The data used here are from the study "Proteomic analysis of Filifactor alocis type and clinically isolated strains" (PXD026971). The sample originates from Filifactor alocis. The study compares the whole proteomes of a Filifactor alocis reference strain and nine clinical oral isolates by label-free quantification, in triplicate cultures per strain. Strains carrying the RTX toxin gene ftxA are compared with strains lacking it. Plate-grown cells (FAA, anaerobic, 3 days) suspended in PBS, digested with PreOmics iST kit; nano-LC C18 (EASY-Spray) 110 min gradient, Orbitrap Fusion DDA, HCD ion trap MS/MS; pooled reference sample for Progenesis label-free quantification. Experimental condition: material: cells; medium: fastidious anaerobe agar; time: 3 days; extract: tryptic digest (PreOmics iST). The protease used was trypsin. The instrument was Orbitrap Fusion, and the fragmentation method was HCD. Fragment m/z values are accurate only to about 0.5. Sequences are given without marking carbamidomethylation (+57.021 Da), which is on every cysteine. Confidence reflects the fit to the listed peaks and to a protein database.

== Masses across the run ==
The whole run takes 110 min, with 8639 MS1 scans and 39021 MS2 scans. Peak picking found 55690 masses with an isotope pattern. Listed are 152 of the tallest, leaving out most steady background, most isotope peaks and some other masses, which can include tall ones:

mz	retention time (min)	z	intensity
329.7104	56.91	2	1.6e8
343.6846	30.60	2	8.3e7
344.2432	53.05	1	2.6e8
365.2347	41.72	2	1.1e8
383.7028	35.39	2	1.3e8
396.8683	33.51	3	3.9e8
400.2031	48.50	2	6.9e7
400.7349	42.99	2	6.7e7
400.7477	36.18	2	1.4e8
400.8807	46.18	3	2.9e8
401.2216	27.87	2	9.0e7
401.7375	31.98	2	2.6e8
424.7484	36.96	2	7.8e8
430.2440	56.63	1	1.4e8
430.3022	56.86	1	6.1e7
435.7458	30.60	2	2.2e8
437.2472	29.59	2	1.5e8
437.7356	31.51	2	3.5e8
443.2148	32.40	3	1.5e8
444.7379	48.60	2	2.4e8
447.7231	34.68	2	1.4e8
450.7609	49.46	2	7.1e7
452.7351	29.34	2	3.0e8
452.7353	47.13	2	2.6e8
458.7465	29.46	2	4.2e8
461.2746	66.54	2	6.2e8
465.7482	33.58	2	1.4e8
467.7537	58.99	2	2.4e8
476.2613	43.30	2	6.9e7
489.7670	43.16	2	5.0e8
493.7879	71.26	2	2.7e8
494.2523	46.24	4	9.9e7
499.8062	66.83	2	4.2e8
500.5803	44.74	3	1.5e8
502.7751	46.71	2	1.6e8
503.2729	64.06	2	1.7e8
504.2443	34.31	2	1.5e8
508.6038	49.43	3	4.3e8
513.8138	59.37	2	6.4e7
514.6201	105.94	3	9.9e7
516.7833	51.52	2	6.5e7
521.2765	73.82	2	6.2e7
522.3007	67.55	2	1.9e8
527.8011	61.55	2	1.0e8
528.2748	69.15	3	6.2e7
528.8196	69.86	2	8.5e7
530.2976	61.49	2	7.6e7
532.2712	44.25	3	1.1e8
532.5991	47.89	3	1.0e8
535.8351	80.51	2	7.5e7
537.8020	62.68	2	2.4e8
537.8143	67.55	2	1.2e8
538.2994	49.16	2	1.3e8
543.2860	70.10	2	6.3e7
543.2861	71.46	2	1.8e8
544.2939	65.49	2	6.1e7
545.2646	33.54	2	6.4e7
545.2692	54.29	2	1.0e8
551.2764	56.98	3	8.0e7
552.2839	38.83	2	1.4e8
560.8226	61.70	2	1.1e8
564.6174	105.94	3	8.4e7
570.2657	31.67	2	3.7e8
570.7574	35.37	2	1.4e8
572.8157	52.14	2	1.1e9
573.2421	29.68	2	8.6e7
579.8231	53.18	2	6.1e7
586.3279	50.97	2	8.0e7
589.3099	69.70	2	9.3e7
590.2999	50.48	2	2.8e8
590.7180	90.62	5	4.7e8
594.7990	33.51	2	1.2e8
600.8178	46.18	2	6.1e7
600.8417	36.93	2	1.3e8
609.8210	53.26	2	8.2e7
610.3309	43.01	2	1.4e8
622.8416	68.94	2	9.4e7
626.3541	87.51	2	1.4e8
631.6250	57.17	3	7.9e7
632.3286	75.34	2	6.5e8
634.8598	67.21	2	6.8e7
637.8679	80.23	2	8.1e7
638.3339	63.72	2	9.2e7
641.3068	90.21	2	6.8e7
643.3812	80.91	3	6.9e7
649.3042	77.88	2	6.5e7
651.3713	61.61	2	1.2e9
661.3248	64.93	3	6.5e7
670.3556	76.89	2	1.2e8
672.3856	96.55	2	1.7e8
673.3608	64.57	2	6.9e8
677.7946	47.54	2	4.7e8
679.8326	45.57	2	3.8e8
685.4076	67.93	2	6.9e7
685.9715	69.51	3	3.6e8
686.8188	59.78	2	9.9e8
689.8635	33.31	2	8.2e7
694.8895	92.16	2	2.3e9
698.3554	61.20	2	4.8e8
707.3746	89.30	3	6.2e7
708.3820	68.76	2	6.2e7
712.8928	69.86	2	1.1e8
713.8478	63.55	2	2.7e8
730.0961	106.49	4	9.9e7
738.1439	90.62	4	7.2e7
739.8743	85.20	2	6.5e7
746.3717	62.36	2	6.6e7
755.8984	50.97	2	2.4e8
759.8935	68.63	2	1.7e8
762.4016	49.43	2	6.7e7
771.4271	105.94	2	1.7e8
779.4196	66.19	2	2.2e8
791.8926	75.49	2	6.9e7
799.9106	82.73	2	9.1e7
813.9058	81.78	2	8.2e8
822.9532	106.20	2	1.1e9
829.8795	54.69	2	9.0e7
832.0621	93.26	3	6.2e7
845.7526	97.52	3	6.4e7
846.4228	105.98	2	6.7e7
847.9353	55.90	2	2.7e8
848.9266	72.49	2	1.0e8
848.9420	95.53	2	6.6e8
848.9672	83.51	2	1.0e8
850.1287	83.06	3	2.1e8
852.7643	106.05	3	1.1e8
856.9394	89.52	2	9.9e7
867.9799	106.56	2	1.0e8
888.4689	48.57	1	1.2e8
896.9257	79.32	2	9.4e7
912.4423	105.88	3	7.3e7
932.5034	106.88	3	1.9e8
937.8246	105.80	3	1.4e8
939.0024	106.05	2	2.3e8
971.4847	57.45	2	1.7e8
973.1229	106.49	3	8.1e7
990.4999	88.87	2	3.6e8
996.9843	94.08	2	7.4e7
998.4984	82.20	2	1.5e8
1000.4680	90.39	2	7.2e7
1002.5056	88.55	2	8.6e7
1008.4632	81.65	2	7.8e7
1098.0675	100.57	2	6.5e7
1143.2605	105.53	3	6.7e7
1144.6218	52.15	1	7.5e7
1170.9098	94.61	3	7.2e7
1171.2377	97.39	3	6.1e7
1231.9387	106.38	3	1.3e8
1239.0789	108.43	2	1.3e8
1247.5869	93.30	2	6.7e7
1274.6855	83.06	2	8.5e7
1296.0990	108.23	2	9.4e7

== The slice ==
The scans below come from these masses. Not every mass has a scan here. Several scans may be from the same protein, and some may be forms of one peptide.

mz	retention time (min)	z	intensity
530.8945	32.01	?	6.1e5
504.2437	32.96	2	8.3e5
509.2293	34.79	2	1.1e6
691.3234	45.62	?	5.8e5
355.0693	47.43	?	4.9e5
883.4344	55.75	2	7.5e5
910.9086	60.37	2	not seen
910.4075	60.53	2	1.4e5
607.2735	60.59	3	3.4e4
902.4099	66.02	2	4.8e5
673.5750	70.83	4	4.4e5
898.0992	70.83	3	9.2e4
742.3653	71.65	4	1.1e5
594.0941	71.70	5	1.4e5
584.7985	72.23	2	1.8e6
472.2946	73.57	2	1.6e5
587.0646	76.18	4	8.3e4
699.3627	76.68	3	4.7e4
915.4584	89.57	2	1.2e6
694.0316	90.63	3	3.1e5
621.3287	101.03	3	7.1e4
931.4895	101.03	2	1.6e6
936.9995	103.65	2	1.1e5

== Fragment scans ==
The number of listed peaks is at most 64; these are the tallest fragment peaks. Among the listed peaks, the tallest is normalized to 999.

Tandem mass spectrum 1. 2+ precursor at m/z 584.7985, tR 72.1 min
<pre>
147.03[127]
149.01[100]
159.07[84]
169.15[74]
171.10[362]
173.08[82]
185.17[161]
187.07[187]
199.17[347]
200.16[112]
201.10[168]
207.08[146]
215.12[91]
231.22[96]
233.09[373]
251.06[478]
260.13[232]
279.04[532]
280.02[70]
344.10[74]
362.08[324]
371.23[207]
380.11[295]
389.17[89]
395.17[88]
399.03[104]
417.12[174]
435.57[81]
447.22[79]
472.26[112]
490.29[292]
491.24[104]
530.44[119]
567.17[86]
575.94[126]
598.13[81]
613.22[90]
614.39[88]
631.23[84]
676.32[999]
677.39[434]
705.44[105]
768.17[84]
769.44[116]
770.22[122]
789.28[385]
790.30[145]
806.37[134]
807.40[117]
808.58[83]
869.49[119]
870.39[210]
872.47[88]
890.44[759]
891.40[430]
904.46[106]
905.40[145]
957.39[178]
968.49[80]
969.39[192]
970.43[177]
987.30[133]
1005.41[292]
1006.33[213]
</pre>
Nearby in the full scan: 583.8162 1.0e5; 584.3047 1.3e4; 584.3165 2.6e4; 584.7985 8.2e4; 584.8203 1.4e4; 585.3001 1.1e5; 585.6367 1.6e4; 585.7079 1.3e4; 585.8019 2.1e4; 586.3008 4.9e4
Annotated peaks:
mz,ion
147.03,y1
159.07,immonium W
251.06,a2
260.13,y2
279.04,b2
362.08,b3-18
380.11,b3
389.17,y3
395.17,y6^2+
472.26,y4-18
490.29,y4
491.24,y4 isotope
575.94,p-18^2+
676.32,y5
677.39,y5 isotope
789.28,y6
790.30,y6 isotope
872.47,y7-18
890.44,y7
891.40,y7 isotope
1005.41,y8
1006.33,y8 isotope
Match: YDTIWTEIK
Estimated confidence: firm, 99%

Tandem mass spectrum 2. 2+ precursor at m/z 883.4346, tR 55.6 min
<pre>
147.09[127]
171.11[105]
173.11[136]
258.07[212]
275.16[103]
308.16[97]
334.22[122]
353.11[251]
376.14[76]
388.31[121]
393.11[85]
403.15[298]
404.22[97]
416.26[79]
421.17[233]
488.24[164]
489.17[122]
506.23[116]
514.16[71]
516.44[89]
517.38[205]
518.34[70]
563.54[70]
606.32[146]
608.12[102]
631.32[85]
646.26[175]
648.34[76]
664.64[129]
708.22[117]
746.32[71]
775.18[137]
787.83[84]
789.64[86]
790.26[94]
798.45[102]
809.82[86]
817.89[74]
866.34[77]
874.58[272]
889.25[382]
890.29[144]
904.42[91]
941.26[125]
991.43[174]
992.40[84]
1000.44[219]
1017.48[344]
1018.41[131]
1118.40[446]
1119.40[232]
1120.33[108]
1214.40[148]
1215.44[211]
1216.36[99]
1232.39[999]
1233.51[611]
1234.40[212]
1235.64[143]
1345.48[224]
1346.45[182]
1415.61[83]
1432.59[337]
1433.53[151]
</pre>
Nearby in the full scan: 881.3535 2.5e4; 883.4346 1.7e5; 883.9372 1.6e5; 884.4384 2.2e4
Annotated peaks:
mz,ion
147.09,y1
171.11,b2
258.07,y2-17
275.16,y2
334.22,b3
388.31,y3
393.11,a4
403.15,b4-18
404.22,b4-18 isotope
421.17,b4
506.23,a5
517.38,y4
518.34,y4 isotope
631.32,b6-17
646.26,y5
648.34,b6
775.18,y6
798.45,y13^2+
817.89,y14-18^2+
874.58,p-18^2+
889.25,y7
890.29,y7 isotope
991.43,b9
992.40,b9 isotope
1000.44,y8-17
1017.48,y8
1018.41,y8 isotope
1118.40,y9
1119.40,y9 isotope
1214.40,y10-18
1215.44,y10-17
1216.36,y10-17 isotope
1232.39,y10
1233.51,y10 isotope
1345.48,y11
1346.45,y11 isotope
1415.61,y12-17
1432.59,y12
1433.53,y12 isotope
Match: LGYSINTQNEEELQK
Estimated confidence: firm, 99%

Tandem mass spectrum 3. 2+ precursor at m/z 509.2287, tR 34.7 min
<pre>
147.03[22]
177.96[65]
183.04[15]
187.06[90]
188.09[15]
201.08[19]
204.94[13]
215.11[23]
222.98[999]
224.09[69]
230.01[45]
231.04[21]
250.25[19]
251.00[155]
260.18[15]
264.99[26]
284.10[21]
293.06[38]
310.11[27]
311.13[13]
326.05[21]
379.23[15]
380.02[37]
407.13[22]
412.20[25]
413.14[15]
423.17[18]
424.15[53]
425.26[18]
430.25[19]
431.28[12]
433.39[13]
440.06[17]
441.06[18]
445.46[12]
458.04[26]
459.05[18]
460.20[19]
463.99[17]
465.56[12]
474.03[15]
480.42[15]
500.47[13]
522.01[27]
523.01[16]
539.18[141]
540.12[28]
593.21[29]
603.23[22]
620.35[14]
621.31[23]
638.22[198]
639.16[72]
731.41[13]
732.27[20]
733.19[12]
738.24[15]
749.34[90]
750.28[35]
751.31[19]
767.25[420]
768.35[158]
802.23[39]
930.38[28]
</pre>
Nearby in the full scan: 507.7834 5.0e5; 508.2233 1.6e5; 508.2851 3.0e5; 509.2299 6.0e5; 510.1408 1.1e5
Annotated peaks:
mz,ion
147.03,y1
222.98,a2
251.00,b2
293.06,y2-17
310.11,y2
380.02,b3
407.13,y3-17
424.15,y3
425.26,y3 isotope
539.18,y4
540.12,y4 isotope
621.31,y5-17
638.22,y5
639.16,y5 isotope
749.34,y6-18
767.25,y6
768.35,y6 isotope
930.38,y7
Match: SYEVDNYK
Estimated confidence: firm, 99%

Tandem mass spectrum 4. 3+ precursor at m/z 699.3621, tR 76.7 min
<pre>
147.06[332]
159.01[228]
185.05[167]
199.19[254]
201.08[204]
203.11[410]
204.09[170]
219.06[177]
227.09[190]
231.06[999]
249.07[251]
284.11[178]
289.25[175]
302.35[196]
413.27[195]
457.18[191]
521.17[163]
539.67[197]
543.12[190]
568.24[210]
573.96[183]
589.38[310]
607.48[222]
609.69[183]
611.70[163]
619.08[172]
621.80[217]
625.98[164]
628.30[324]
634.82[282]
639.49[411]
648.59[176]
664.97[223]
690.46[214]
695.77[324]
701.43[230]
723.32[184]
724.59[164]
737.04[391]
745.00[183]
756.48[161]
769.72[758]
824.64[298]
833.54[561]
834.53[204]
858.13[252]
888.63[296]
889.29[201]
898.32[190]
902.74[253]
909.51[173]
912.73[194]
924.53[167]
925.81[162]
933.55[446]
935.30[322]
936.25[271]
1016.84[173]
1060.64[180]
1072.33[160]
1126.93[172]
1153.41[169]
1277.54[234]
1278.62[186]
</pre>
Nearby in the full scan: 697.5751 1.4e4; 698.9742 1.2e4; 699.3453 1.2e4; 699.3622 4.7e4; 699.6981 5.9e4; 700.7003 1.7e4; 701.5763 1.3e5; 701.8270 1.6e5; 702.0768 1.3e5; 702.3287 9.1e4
Annotated peaks:
mz,ion
147.06,y1
201.08,y2-17
203.11,a2
231.06,b2
284.11,b3-18
289.25,y3
628.30,y6
639.49,y11^2+
695.77,y12^2+
756.48,y7
769.72,y13^2+
833.54,y14^2+
933.55,y16^2+
1277.54,y11
1278.62,y11 isotope
Match: TEAEQFINFM(+15.99)LKPEIAAK
Estimated confidence: firm, 99%

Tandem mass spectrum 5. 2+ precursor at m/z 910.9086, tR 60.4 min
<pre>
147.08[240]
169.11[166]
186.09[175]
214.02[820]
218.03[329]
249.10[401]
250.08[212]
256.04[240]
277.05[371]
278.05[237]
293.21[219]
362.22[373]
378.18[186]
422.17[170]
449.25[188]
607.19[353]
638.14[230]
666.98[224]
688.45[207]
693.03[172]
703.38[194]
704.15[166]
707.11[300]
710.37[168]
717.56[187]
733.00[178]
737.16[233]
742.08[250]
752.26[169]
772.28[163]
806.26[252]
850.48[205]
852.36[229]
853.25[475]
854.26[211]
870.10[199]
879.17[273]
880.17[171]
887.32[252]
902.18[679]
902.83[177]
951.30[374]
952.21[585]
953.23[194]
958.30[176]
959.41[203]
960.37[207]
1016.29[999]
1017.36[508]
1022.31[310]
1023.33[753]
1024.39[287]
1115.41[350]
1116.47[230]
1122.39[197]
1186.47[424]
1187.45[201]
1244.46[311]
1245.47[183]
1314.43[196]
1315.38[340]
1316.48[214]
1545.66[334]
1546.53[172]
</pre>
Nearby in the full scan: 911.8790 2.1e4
Annotated peaks:
mz,ion
147.08,y1
186.09,a2
214.02,b2
218.03,y2
607.19,y5
902.18,p-17^2+
951.30,y8
952.21,b8-18
953.23,b8-18 isotope
1022.31,y9
1314.43,y11
Match: VNYEEYATNEEM(+15.99)LAK isolated at M+1
Estimated confidence: firm, 98%

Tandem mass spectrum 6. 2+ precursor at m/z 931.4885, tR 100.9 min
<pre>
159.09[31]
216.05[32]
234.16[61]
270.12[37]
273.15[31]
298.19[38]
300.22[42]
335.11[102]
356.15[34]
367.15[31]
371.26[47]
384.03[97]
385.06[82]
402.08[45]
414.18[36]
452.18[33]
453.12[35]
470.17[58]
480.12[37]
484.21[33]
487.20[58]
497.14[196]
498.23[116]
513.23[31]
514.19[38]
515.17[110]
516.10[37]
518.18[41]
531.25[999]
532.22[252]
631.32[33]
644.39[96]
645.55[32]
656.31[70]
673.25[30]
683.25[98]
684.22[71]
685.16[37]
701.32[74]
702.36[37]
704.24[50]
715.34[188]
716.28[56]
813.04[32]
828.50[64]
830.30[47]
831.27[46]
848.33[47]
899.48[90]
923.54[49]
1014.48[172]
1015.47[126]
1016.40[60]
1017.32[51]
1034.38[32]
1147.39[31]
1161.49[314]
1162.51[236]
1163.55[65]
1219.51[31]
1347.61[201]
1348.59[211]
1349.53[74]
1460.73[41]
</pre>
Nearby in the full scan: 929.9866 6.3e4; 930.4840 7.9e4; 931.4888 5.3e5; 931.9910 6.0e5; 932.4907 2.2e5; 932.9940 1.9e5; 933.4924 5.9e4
Annotated peaks:
mz,ion
216.05,y2-18
234.16,y2
270.12,b3-18
335.11,y3
384.03,b4-18
402.08,b4
487.20,a5
497.14,b5-18
513.23,y5-18
514.19,y5-17
515.17,b5
516.10,b5 isotope
531.25,y5
532.22,y5 isotope
644.39,y6
645.55,y6 isotope
673.25,a6
683.25,b6-18
701.32,b6
702.36,b6 isotope
715.34,y7
716.28,y7 isotope
828.50,y8
830.30,b7-18
848.33,b7
899.48,y9
1014.48,y10
1015.47,y10 isotope
1034.38,b9
1147.39,b10
1161.49,y11
1162.51,y11 isotope
1347.61,y12
1348.59,y12 isotope
1460.73,y13
Match: EGTNLWFDAIAIPVTSK
Estimated confidence: firm, 99%

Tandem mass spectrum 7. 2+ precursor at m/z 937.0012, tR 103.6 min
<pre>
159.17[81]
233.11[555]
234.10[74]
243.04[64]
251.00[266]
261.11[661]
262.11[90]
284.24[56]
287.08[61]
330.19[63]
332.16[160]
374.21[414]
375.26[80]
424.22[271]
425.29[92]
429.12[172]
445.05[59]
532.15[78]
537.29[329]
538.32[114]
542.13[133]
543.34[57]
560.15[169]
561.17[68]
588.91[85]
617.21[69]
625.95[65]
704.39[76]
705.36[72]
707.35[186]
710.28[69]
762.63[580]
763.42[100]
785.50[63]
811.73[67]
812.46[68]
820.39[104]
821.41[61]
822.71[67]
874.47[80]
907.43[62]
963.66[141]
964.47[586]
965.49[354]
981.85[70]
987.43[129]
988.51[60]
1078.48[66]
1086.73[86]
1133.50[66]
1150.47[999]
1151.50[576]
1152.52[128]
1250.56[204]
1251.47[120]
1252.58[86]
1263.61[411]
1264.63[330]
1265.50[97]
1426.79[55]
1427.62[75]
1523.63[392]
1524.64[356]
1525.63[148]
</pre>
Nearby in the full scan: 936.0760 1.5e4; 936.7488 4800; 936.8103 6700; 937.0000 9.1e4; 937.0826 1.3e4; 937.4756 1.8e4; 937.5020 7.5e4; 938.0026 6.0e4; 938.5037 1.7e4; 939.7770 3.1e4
Annotated peaks:
mz,ion
159.17,immonium W
233.11,b2-18
243.04,y2-18
251.00,b2
261.11,y2
332.16,b3-18
424.22,y3
425.29,y3 isotope
429.12,b4-18
537.29,y4
538.32,y4 isotope
707.35,y6
762.63,y13^2+
820.39,y7
821.41,y7 isotope
907.43,y8
964.47,y9
965.49,y9 isotope
1133.50,y10-17
1150.47,y10
1151.50,y10 isotope
1263.61,y11
1264.63,y11 isotope
1426.79,y12
1523.63,y13
1524.64,y13 isotope
Match: YSVPYLWGSLGILYNK
Estimated confidence: firm, 99%

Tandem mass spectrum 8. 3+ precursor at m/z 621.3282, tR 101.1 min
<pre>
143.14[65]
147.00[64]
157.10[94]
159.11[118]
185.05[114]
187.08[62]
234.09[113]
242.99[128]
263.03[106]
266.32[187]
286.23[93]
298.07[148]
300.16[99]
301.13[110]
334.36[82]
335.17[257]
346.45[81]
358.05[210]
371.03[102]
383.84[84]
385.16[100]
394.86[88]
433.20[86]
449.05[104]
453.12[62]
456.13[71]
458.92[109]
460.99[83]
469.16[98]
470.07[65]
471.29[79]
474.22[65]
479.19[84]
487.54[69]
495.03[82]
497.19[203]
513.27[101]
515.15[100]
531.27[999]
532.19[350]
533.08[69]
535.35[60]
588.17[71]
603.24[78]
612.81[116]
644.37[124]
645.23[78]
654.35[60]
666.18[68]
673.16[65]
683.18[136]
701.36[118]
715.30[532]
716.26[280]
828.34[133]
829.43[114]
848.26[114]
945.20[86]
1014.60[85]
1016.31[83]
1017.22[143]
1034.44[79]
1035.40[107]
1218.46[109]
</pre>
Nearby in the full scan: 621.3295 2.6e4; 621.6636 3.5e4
The same neutral mass as scan 6, at another charge and at about the same time. The peaks in common include that scan's b9, y2, y3, y5, y6, y7, y8 and y10.
Annotated peaks:
mz,ion
147.00,y1
159.11,immonium W
187.08,b2
234.09,y2
266.32,y5^2+
335.17,y3
385.16,b4-17
497.19,b5-18
513.27,y5-18
515.15,b5
531.27,y5
532.19,y5 isotope
644.37,y6
683.18,b6-18
701.36,b6
715.30,y7
716.26,y7 isotope
828.34,y8
848.26,b7
1014.60,y10
1034.44,b9
1218.46,b11
Match: EGTNLWFDAIAIPVTSK
Estimated confidence: firm, 99%

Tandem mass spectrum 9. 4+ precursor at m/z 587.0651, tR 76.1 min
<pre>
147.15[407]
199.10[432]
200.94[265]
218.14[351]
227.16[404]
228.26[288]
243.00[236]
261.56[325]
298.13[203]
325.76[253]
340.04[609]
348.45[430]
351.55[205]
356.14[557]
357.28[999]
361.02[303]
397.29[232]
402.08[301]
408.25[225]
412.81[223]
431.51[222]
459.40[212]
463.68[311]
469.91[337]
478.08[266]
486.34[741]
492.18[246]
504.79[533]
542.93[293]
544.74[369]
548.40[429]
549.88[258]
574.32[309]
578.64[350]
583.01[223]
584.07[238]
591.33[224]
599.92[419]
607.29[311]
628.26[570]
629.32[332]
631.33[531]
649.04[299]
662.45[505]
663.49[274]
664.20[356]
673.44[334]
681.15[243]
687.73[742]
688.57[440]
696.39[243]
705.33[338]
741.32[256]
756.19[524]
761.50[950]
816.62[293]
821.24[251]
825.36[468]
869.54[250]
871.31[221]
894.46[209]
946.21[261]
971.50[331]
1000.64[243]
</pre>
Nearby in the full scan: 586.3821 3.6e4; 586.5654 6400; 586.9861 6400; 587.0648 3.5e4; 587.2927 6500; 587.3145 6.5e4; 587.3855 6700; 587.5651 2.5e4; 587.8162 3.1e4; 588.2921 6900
Relative to scan 4, the neutral mass is about 249.17 Da heavier. The peaks in common include scan 4's y1, y6 and y7.
Annotated peaks:
mz,ion
147.15,y1
218.14,y2
402.08,y4
412.81,b7^2+
486.34,b8^2+
542.93,b9^2+
574.32,y10^2+
599.92,b10^2+
628.26,y6
631.33,y11^2+
673.44,b11^2+
687.73,y12^2+
696.39,b6
756.19,y7
761.50,y13^2+
816.62,y14-18^2+
825.36,y14^2+
869.54,y8
971.50,b8
1000.64,y9
Match: HKTEAEQFINFMLKPEIAAK
Estimated confidence: firm, 99%

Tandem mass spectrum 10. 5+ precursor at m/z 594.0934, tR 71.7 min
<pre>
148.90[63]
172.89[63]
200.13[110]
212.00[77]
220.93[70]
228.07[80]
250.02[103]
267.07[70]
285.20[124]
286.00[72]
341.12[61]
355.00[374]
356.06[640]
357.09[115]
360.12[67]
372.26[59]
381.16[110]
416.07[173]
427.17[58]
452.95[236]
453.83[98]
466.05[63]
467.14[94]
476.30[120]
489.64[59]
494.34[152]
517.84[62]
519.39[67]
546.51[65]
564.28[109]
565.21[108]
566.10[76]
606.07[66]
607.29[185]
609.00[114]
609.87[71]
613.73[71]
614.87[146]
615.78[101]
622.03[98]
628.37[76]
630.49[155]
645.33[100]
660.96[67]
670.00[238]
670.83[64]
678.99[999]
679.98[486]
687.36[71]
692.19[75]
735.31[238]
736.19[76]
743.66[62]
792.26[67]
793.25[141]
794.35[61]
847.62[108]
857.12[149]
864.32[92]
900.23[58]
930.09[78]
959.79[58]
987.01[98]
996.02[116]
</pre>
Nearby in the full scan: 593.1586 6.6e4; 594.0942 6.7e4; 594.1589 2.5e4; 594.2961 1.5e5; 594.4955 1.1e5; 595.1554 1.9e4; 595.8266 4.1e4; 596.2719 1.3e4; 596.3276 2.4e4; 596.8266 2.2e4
Annotated peaks:
mz,ion
267.07,b2
381.16,b3
476.30,b4-18
494.34,b4
607.29,b5
630.49,y10^2+
678.99,y11^2+
735.31,b6 or y12^2+
792.26,y13^2+
793.25,y6
794.35,y6 isotope
857.12,y14^2+
864.32,b7
Match: EHNLLQELNYENIPNQSHLDDRFK
Estimated confidence: firm, 99%

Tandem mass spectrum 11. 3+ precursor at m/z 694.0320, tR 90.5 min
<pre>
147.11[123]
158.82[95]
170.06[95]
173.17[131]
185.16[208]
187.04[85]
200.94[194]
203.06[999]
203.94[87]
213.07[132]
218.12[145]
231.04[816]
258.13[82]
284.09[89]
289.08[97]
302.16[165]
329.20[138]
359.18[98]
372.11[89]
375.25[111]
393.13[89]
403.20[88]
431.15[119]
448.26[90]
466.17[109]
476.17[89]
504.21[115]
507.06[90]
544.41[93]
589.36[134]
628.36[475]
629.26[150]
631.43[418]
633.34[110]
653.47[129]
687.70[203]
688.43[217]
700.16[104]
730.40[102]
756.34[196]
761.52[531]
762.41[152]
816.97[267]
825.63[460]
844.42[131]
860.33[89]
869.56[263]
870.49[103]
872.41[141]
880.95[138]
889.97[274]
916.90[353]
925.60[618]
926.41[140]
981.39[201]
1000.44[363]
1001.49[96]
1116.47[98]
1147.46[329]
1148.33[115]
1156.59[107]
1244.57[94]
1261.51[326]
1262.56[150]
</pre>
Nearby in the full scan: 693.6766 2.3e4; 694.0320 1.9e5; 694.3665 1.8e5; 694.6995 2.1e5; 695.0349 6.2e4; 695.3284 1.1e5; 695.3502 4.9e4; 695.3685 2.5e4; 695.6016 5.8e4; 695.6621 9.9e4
Against scan 4, the neutral mass is about 15.99 Da lighter. Shared peaks include scan 4's b2, y1, y3, y6 and y7. Shifted by that mass, divided by the ion's charge: scan 4's y11 to 1261.51, y11^2+ to 631.43, y12^2+ to 687.70, y13^2+ to 761.52, y14^2+ to 825.63.
Annotated peaks:
mz,ion
147.11,y1
203.06,a2
213.07,b2-18
218.12,y2
231.04,b2
284.09,b3-18
289.08,y3
302.16,b3
431.15,b4
628.36,y6
629.26,y6 isotope
631.43,y11^2+
687.70,y12^2+
756.34,y7
761.52,y13^2+
825.63,y14^2+
869.56,y8
870.49,y8 isotope
889.97,y15^2+
925.60,y16^2+
1000.44,y9
1001.49,y9 isotope
1147.46,y10
1148.33,y10 isotope
1261.51,y11
1262.56,y11 isotope
Match: TEAEQFINFMLKPEIAAK
Estimated confidence: firm, 99%

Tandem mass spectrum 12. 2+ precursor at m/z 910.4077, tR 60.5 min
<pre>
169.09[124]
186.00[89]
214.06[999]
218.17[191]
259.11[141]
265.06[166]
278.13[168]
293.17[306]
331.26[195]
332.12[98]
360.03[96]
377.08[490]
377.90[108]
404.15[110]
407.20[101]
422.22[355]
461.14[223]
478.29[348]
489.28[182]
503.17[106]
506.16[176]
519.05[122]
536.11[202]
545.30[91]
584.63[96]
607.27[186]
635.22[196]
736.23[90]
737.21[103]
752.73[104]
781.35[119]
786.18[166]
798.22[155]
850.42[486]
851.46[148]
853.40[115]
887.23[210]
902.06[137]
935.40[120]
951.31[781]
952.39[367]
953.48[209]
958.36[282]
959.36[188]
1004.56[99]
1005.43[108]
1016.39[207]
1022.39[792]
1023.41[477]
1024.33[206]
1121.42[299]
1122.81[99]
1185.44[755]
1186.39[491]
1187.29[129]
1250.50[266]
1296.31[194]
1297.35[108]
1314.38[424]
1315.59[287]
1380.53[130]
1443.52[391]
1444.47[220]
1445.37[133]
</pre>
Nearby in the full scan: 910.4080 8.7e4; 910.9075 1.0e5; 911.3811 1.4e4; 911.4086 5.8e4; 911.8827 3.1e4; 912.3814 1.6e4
Annotated peaks:
mz,ion
186.00,a2
214.06,b2
218.17,y2
331.26,y3
360.03,b3-17
377.08,b3
377.90,b3 isotope
461.14,y4-17
478.29,y4
506.16,b4
607.27,y5
635.22,b5
736.23,y6
781.35,b6-17
798.22,b6
850.42,y7
851.46,y7 isotope
951.31,y8
952.39,y8 isotope
1022.39,y9
1023.41,y9 isotope
1185.44,y10
1186.39,y10 isotope
1314.38,y11
1443.52,y12
1444.47,y12 isotope
Match: VNYEEYATNEEM(+15.99)LAK
Estimated confidence: firm, 99%

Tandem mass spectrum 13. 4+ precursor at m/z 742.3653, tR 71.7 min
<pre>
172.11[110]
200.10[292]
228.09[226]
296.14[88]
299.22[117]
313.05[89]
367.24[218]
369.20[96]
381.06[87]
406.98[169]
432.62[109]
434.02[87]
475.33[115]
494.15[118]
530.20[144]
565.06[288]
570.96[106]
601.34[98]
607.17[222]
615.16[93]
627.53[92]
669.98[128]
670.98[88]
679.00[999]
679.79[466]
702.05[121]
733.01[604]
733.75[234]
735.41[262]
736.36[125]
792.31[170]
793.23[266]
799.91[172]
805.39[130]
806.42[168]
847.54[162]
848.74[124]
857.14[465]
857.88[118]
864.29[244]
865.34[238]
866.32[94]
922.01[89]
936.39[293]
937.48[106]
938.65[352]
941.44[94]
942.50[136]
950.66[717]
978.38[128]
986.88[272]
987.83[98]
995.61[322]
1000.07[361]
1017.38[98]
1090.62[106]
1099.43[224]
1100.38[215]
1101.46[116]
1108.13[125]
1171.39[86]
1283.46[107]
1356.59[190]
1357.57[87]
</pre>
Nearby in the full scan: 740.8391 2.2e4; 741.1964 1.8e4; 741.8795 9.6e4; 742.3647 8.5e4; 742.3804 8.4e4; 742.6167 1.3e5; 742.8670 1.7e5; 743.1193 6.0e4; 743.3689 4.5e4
Same neutral mass as scan 10, in a different charge state and at about the same time. Shared peaks include that scan's b3, b4, b5, b7, y6, y11^2+, y13^2+ and y14^2+.
Annotated peaks:
mz,ion
381.06,b3
432.62,b7^2+
494.15,b4
565.06,y4
607.17,b5
679.00,y11^2+
735.41,y12^2+ or b6
792.31,y13^2+
793.23,y6
857.14,y14^2+
864.29,b7
938.65,y15^2+
995.61,y16^2+
1017.38,y8
1356.59,y11
1357.57,y11 isotope
Match: EHNLLQELNYENIPNQSHLDDRFK
Estimated confidence: firm, 99%

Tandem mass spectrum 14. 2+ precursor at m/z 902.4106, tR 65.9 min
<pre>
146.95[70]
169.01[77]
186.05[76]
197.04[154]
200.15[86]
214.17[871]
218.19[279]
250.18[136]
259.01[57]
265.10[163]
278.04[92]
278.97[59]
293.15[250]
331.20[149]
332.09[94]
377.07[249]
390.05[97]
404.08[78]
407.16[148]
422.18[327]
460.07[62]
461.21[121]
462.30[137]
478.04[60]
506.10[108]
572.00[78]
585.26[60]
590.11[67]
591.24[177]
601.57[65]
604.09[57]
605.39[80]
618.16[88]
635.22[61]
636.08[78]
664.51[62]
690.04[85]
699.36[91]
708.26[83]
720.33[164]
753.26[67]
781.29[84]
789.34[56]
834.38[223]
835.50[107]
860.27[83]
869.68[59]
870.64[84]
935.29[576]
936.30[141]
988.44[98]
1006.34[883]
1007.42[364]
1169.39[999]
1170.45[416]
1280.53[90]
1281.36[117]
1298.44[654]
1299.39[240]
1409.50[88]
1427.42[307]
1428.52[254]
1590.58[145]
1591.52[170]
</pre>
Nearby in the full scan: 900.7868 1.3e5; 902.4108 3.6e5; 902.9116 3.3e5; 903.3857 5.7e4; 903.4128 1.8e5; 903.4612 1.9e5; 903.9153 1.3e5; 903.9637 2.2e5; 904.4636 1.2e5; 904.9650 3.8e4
Relative to scan 12, this peptide measures about 15.99 Da lighter. Shared peaks include scan 12's b2, b3, b4, b5, y2 and y3. Shifted by that mass: that scan's y4 to 462.30, y5 to 591.24, y6 to 720.33, y7 to 834.38, y8 to 935.29.
Annotated peaks:
mz,ion
146.95,y1
186.05,a2
197.04,b2-17
200.15,y2-18
214.17,b2
218.19,y2
331.20,y3
377.07,b3
462.30,y4
478.04,a4
506.10,b4
585.26,y10^2+
591.24,y5
618.16,b5-17
635.22,b5
720.33,y6
781.29,b6-17
834.38,y7
835.50,y7 isotope
935.29,y8
936.30,y8 isotope
988.44,y9-18
1006.34,y9
1007.42,y9 isotope
1169.39,y10
1170.45,y10 isotope
1280.53,y11-18
1298.44,y11
1299.39,y11 isotope
1409.50,y12-18
1427.42,y12
1428.52,y12 isotope
1590.58,y13
1591.52,y13 isotope
Match: VNYEEYATNEEMLAK
Estimated confidence: firm, 99%

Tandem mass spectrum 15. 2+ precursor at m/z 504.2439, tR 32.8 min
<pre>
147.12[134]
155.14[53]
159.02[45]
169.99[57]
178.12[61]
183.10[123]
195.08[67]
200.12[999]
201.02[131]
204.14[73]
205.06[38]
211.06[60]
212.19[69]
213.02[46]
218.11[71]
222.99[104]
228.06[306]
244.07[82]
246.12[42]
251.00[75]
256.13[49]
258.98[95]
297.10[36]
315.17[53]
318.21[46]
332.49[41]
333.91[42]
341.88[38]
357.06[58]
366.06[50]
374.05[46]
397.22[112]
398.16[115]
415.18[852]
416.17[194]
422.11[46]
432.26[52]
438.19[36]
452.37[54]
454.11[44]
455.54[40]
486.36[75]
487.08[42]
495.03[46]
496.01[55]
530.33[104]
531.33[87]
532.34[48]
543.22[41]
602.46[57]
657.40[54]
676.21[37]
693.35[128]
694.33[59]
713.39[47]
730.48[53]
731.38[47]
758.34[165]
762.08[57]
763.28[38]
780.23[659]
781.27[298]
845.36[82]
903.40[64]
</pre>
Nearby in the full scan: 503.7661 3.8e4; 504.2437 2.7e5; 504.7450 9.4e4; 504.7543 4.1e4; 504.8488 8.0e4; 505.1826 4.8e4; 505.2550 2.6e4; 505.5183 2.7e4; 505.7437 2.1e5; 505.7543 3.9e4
Annotated peaks:
mz,ion
147.12,y1
200.12,a2
204.14,y2
211.06,b2-17
228.06,b2
297.10,b3-18
315.17,b3
318.21,y3
397.22,y4-18
398.16,y4-17
415.18,y4
416.17,y4 isotope
530.33,y5
693.35,y6
694.33,y6 isotope
780.23,y7
781.27,y7 isotope
Match: NLSYDPNGK
Estimated confidence: firm, 99%

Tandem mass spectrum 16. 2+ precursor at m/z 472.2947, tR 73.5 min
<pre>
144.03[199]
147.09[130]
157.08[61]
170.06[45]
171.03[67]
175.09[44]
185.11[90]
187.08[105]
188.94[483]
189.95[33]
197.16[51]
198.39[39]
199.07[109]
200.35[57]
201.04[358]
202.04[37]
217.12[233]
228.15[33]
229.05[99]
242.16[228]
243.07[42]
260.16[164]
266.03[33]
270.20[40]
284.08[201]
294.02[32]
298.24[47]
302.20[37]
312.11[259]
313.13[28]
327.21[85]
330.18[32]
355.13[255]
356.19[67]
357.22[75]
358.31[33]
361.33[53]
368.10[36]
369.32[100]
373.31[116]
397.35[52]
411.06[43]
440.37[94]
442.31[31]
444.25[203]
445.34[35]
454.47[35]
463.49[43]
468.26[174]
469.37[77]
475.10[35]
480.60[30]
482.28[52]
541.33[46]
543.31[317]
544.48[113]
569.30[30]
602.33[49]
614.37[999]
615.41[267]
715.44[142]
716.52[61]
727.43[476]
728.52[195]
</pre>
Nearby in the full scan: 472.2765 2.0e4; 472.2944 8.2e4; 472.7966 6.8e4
Annotated peaks:
mz,ion
147.09,y1
188.94,a2
199.07,b2-18
217.12,b2
242.16,y2-18
260.16,y2
302.20,a3
312.11,b3-18
330.18,b3
373.31,y3
444.25,y4
445.34,y4 isotope
482.28,b5-18
543.31,y5
544.48,y5 isotope
614.37,y6
615.41,y6 isotope
727.43,y7
728.52,y7 isotope
Match: DTIAVALLK
Estimated confidence: firm, 99%

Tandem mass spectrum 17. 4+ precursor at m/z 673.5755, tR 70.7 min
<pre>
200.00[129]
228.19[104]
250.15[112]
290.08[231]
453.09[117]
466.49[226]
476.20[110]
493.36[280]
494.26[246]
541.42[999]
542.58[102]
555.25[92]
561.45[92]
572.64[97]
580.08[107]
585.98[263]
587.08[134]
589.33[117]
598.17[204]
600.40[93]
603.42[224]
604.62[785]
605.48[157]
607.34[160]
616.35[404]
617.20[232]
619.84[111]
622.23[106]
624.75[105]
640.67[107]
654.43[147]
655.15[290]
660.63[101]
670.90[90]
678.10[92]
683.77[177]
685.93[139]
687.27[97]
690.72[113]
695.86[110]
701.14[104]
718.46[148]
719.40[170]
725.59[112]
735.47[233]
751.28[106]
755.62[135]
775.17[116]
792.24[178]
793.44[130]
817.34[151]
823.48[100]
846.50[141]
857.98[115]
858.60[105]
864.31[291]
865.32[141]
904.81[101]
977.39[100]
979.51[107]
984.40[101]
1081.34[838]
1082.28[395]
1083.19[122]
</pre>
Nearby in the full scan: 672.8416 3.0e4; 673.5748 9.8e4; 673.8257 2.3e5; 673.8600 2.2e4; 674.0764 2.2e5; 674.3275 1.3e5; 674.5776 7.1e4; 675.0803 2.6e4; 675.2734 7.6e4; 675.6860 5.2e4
Compared with scan 10, the neutral mass is about 275.16 Da lighter. Shared peaks include scan 10's b5 and b7. Shifted by that mass, divided by the ion's charge: that scan's y11^2+ to 541.42 (y9^2+ here), y14^2+ to 719.40 (y12^2+ here).
Annotated peaks:
mz,ion
290.08,y2
476.20,b4-18
541.42,y9^2+
607.34,b5
655.15,y5 or y11^2+
719.40,y12^2+
735.47,b6
857.98,y14^2+
864.31,b7
865.32,b7 isotope
977.39,b8
984.40,y8
1081.34,y9
1082.28,y9 isotope
Match: EHNLLQELNYENIPNQSHLDDR
Estimated confidence: firm, 99%

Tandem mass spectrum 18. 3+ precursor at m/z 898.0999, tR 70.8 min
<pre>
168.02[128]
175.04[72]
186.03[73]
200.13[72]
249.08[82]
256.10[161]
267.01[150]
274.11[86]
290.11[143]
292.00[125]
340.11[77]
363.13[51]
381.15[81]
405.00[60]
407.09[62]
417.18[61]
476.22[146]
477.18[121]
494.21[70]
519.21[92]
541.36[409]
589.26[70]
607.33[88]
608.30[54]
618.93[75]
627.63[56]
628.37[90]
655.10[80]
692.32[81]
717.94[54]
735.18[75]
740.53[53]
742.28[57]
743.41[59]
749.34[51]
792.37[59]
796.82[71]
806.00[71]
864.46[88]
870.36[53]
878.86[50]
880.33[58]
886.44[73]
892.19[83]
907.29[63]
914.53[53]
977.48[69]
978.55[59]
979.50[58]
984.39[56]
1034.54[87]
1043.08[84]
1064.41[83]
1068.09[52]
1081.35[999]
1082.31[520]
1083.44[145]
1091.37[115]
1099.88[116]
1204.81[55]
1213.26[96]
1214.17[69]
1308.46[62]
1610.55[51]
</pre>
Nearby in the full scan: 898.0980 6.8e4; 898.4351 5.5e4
Annotated peaks:
mz,ion
175.04,y1
249.08,b2-18
267.01,b2
290.11,y2
363.13,b3-18
381.15,b3
405.00,y3
476.22,b4-18
494.21,b4
541.36,y9^2+
589.26,b5-18
607.33,b5
655.10,y11^2+ or y5
692.32,b11^2+
735.18,b6
740.53,b12-18^2+
742.28,y6
749.34,b12^2+
796.82,b13-18^2+
806.00,b13^2+
864.46,b7
870.36,y7
914.53,y15^2+
977.48,b8
984.39,y8
1043.08,y17^2+
1064.41,y9-17
1081.35,y9
1082.31,y9 isotope
1091.37,b9
1099.88,y18^2+
1213.26,y20^2+
1308.46,y11
1610.55,b13
Match: EHNLLQELNYENIPNQSHLDDR isolated at M+1
Estimated confidence: firm, 99%

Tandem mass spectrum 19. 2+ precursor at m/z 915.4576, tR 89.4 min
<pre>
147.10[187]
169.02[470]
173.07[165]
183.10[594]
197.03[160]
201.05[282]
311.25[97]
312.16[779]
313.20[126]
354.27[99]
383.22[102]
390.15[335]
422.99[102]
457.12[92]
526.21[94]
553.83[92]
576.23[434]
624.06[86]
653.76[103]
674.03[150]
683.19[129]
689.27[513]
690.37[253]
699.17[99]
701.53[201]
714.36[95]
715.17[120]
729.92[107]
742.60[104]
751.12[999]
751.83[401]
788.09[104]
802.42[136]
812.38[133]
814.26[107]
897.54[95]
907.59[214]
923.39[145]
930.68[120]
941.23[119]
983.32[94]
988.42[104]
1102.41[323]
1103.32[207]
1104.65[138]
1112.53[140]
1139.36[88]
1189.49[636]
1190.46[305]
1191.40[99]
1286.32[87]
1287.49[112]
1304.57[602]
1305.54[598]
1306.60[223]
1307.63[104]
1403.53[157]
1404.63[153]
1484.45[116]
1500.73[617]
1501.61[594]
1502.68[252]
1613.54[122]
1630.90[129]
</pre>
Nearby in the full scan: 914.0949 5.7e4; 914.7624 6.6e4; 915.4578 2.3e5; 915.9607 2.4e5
Annotated peaks:
mz,ion
147.10,y1
173.07,a2
183.10,b2-18
201.05,b2
312.16,b3-18
390.15,y3
526.21,b5
576.23,y4
689.27,y5
690.37,y5 isotope
751.12,y12^2+
802.42,y6
1102.41,y8
1103.32,y8 isotope
1189.49,y9
1190.46,y9 isotope
1304.57,y10
1305.54,y10 isotope
1403.53,y11
1404.63,y11 isotope
1500.73,y12
1501.61,y12 isotope
Match: VTEPVDSWNILWNEK
Estimated confidence: firm, 99%

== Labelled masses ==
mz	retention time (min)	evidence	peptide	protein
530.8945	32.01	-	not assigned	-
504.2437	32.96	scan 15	NLSYDPNGK	ABC transporter, solute-binding protein (D6GPU4)
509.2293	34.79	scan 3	SYEVDNYK	ABC transporter, solute-binding protein (D6GPU4)
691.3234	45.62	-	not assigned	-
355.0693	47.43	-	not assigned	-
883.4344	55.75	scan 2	LGYSINTQNEEELQK	ABC transporter, solute-binding protein (D6GPU4)
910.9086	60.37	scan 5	VNYEEYATNEEM(+15.99)LAK isolated at M+1	ABC transporter, solute-binding protein (D6GPU4)
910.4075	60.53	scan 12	VNYEEYATNEEM(+15.99)LAK	ABC transporter, solute-binding protein (D6GPU4)
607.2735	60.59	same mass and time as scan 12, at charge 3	VNYEEYATNEEM(+15.99)LAK	ABC transporter, solute-binding protein (D6GPU4)
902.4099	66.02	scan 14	VNYEEYATNEEMLAK	ABC transporter, solute-binding protein (D6GPU4)
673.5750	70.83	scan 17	EHNLLQELNYENIPNQSHLDDR	ABC transporter, solute-binding protein (D6GPU4)
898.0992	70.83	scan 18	EHNLLQELNYENIPNQSHLDDR isolated at M+1	ABC transporter, solute-binding protein (D6GPU4)
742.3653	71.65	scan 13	EHNLLQELNYENIPNQSHLDDRFK	ABC transporter, solute-binding protein (D6GPU4)
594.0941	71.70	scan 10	EHNLLQELNYENIPNQSHLDDRFK	ABC transporter, solute-binding protein (D6GPU4)
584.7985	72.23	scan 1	YDTIWTEIK	ABC transporter, solute-binding protein (D6GPU4)
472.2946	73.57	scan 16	DTIAVALLK	ABC transporter, solute-binding protein (D6GPU4)
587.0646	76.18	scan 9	HKTEAEQFINFMLKPEIAAK	ABC transporter, solute-binding protein (D6GPU4)
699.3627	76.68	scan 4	TEAEQFINFM(+15.99)LKPEIAAK	ABC transporter, solute-binding protein (D6GPU4)
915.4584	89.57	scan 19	VTEPVDSWNILWNEK	ABC transporter, solute-binding protein (D6GPU4)
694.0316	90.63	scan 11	TEAEQFINFMLKPEIAAK	ABC transporter, solute-binding protein (D6GPU4)
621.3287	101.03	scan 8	EGTNLWFDAIAIPVTSK	ABC transporter, solute-binding protein (D6GPU4)
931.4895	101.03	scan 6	EGTNLWFDAIAIPVTSK	ABC transporter, solute-binding protein (D6GPU4)
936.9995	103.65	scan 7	YSVPYLWGSLGILYNK	ABC transporter, solute-binding protein (D6GPU4)

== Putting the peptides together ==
- Scans 1, 2, 3, 4, 5, 6, 7, 8, 9, 10, 11, 12, 13, 14, 15, 16, 17, 18 and 19: 13 peptides of ABC transporter, solute-binding protein (HMPREF0389_00717, D6GPU4). These scans cover residues 63-77, 100-148, 151-165, 178-201, 215-222, 257-293 and 344-352 of its 354 residues.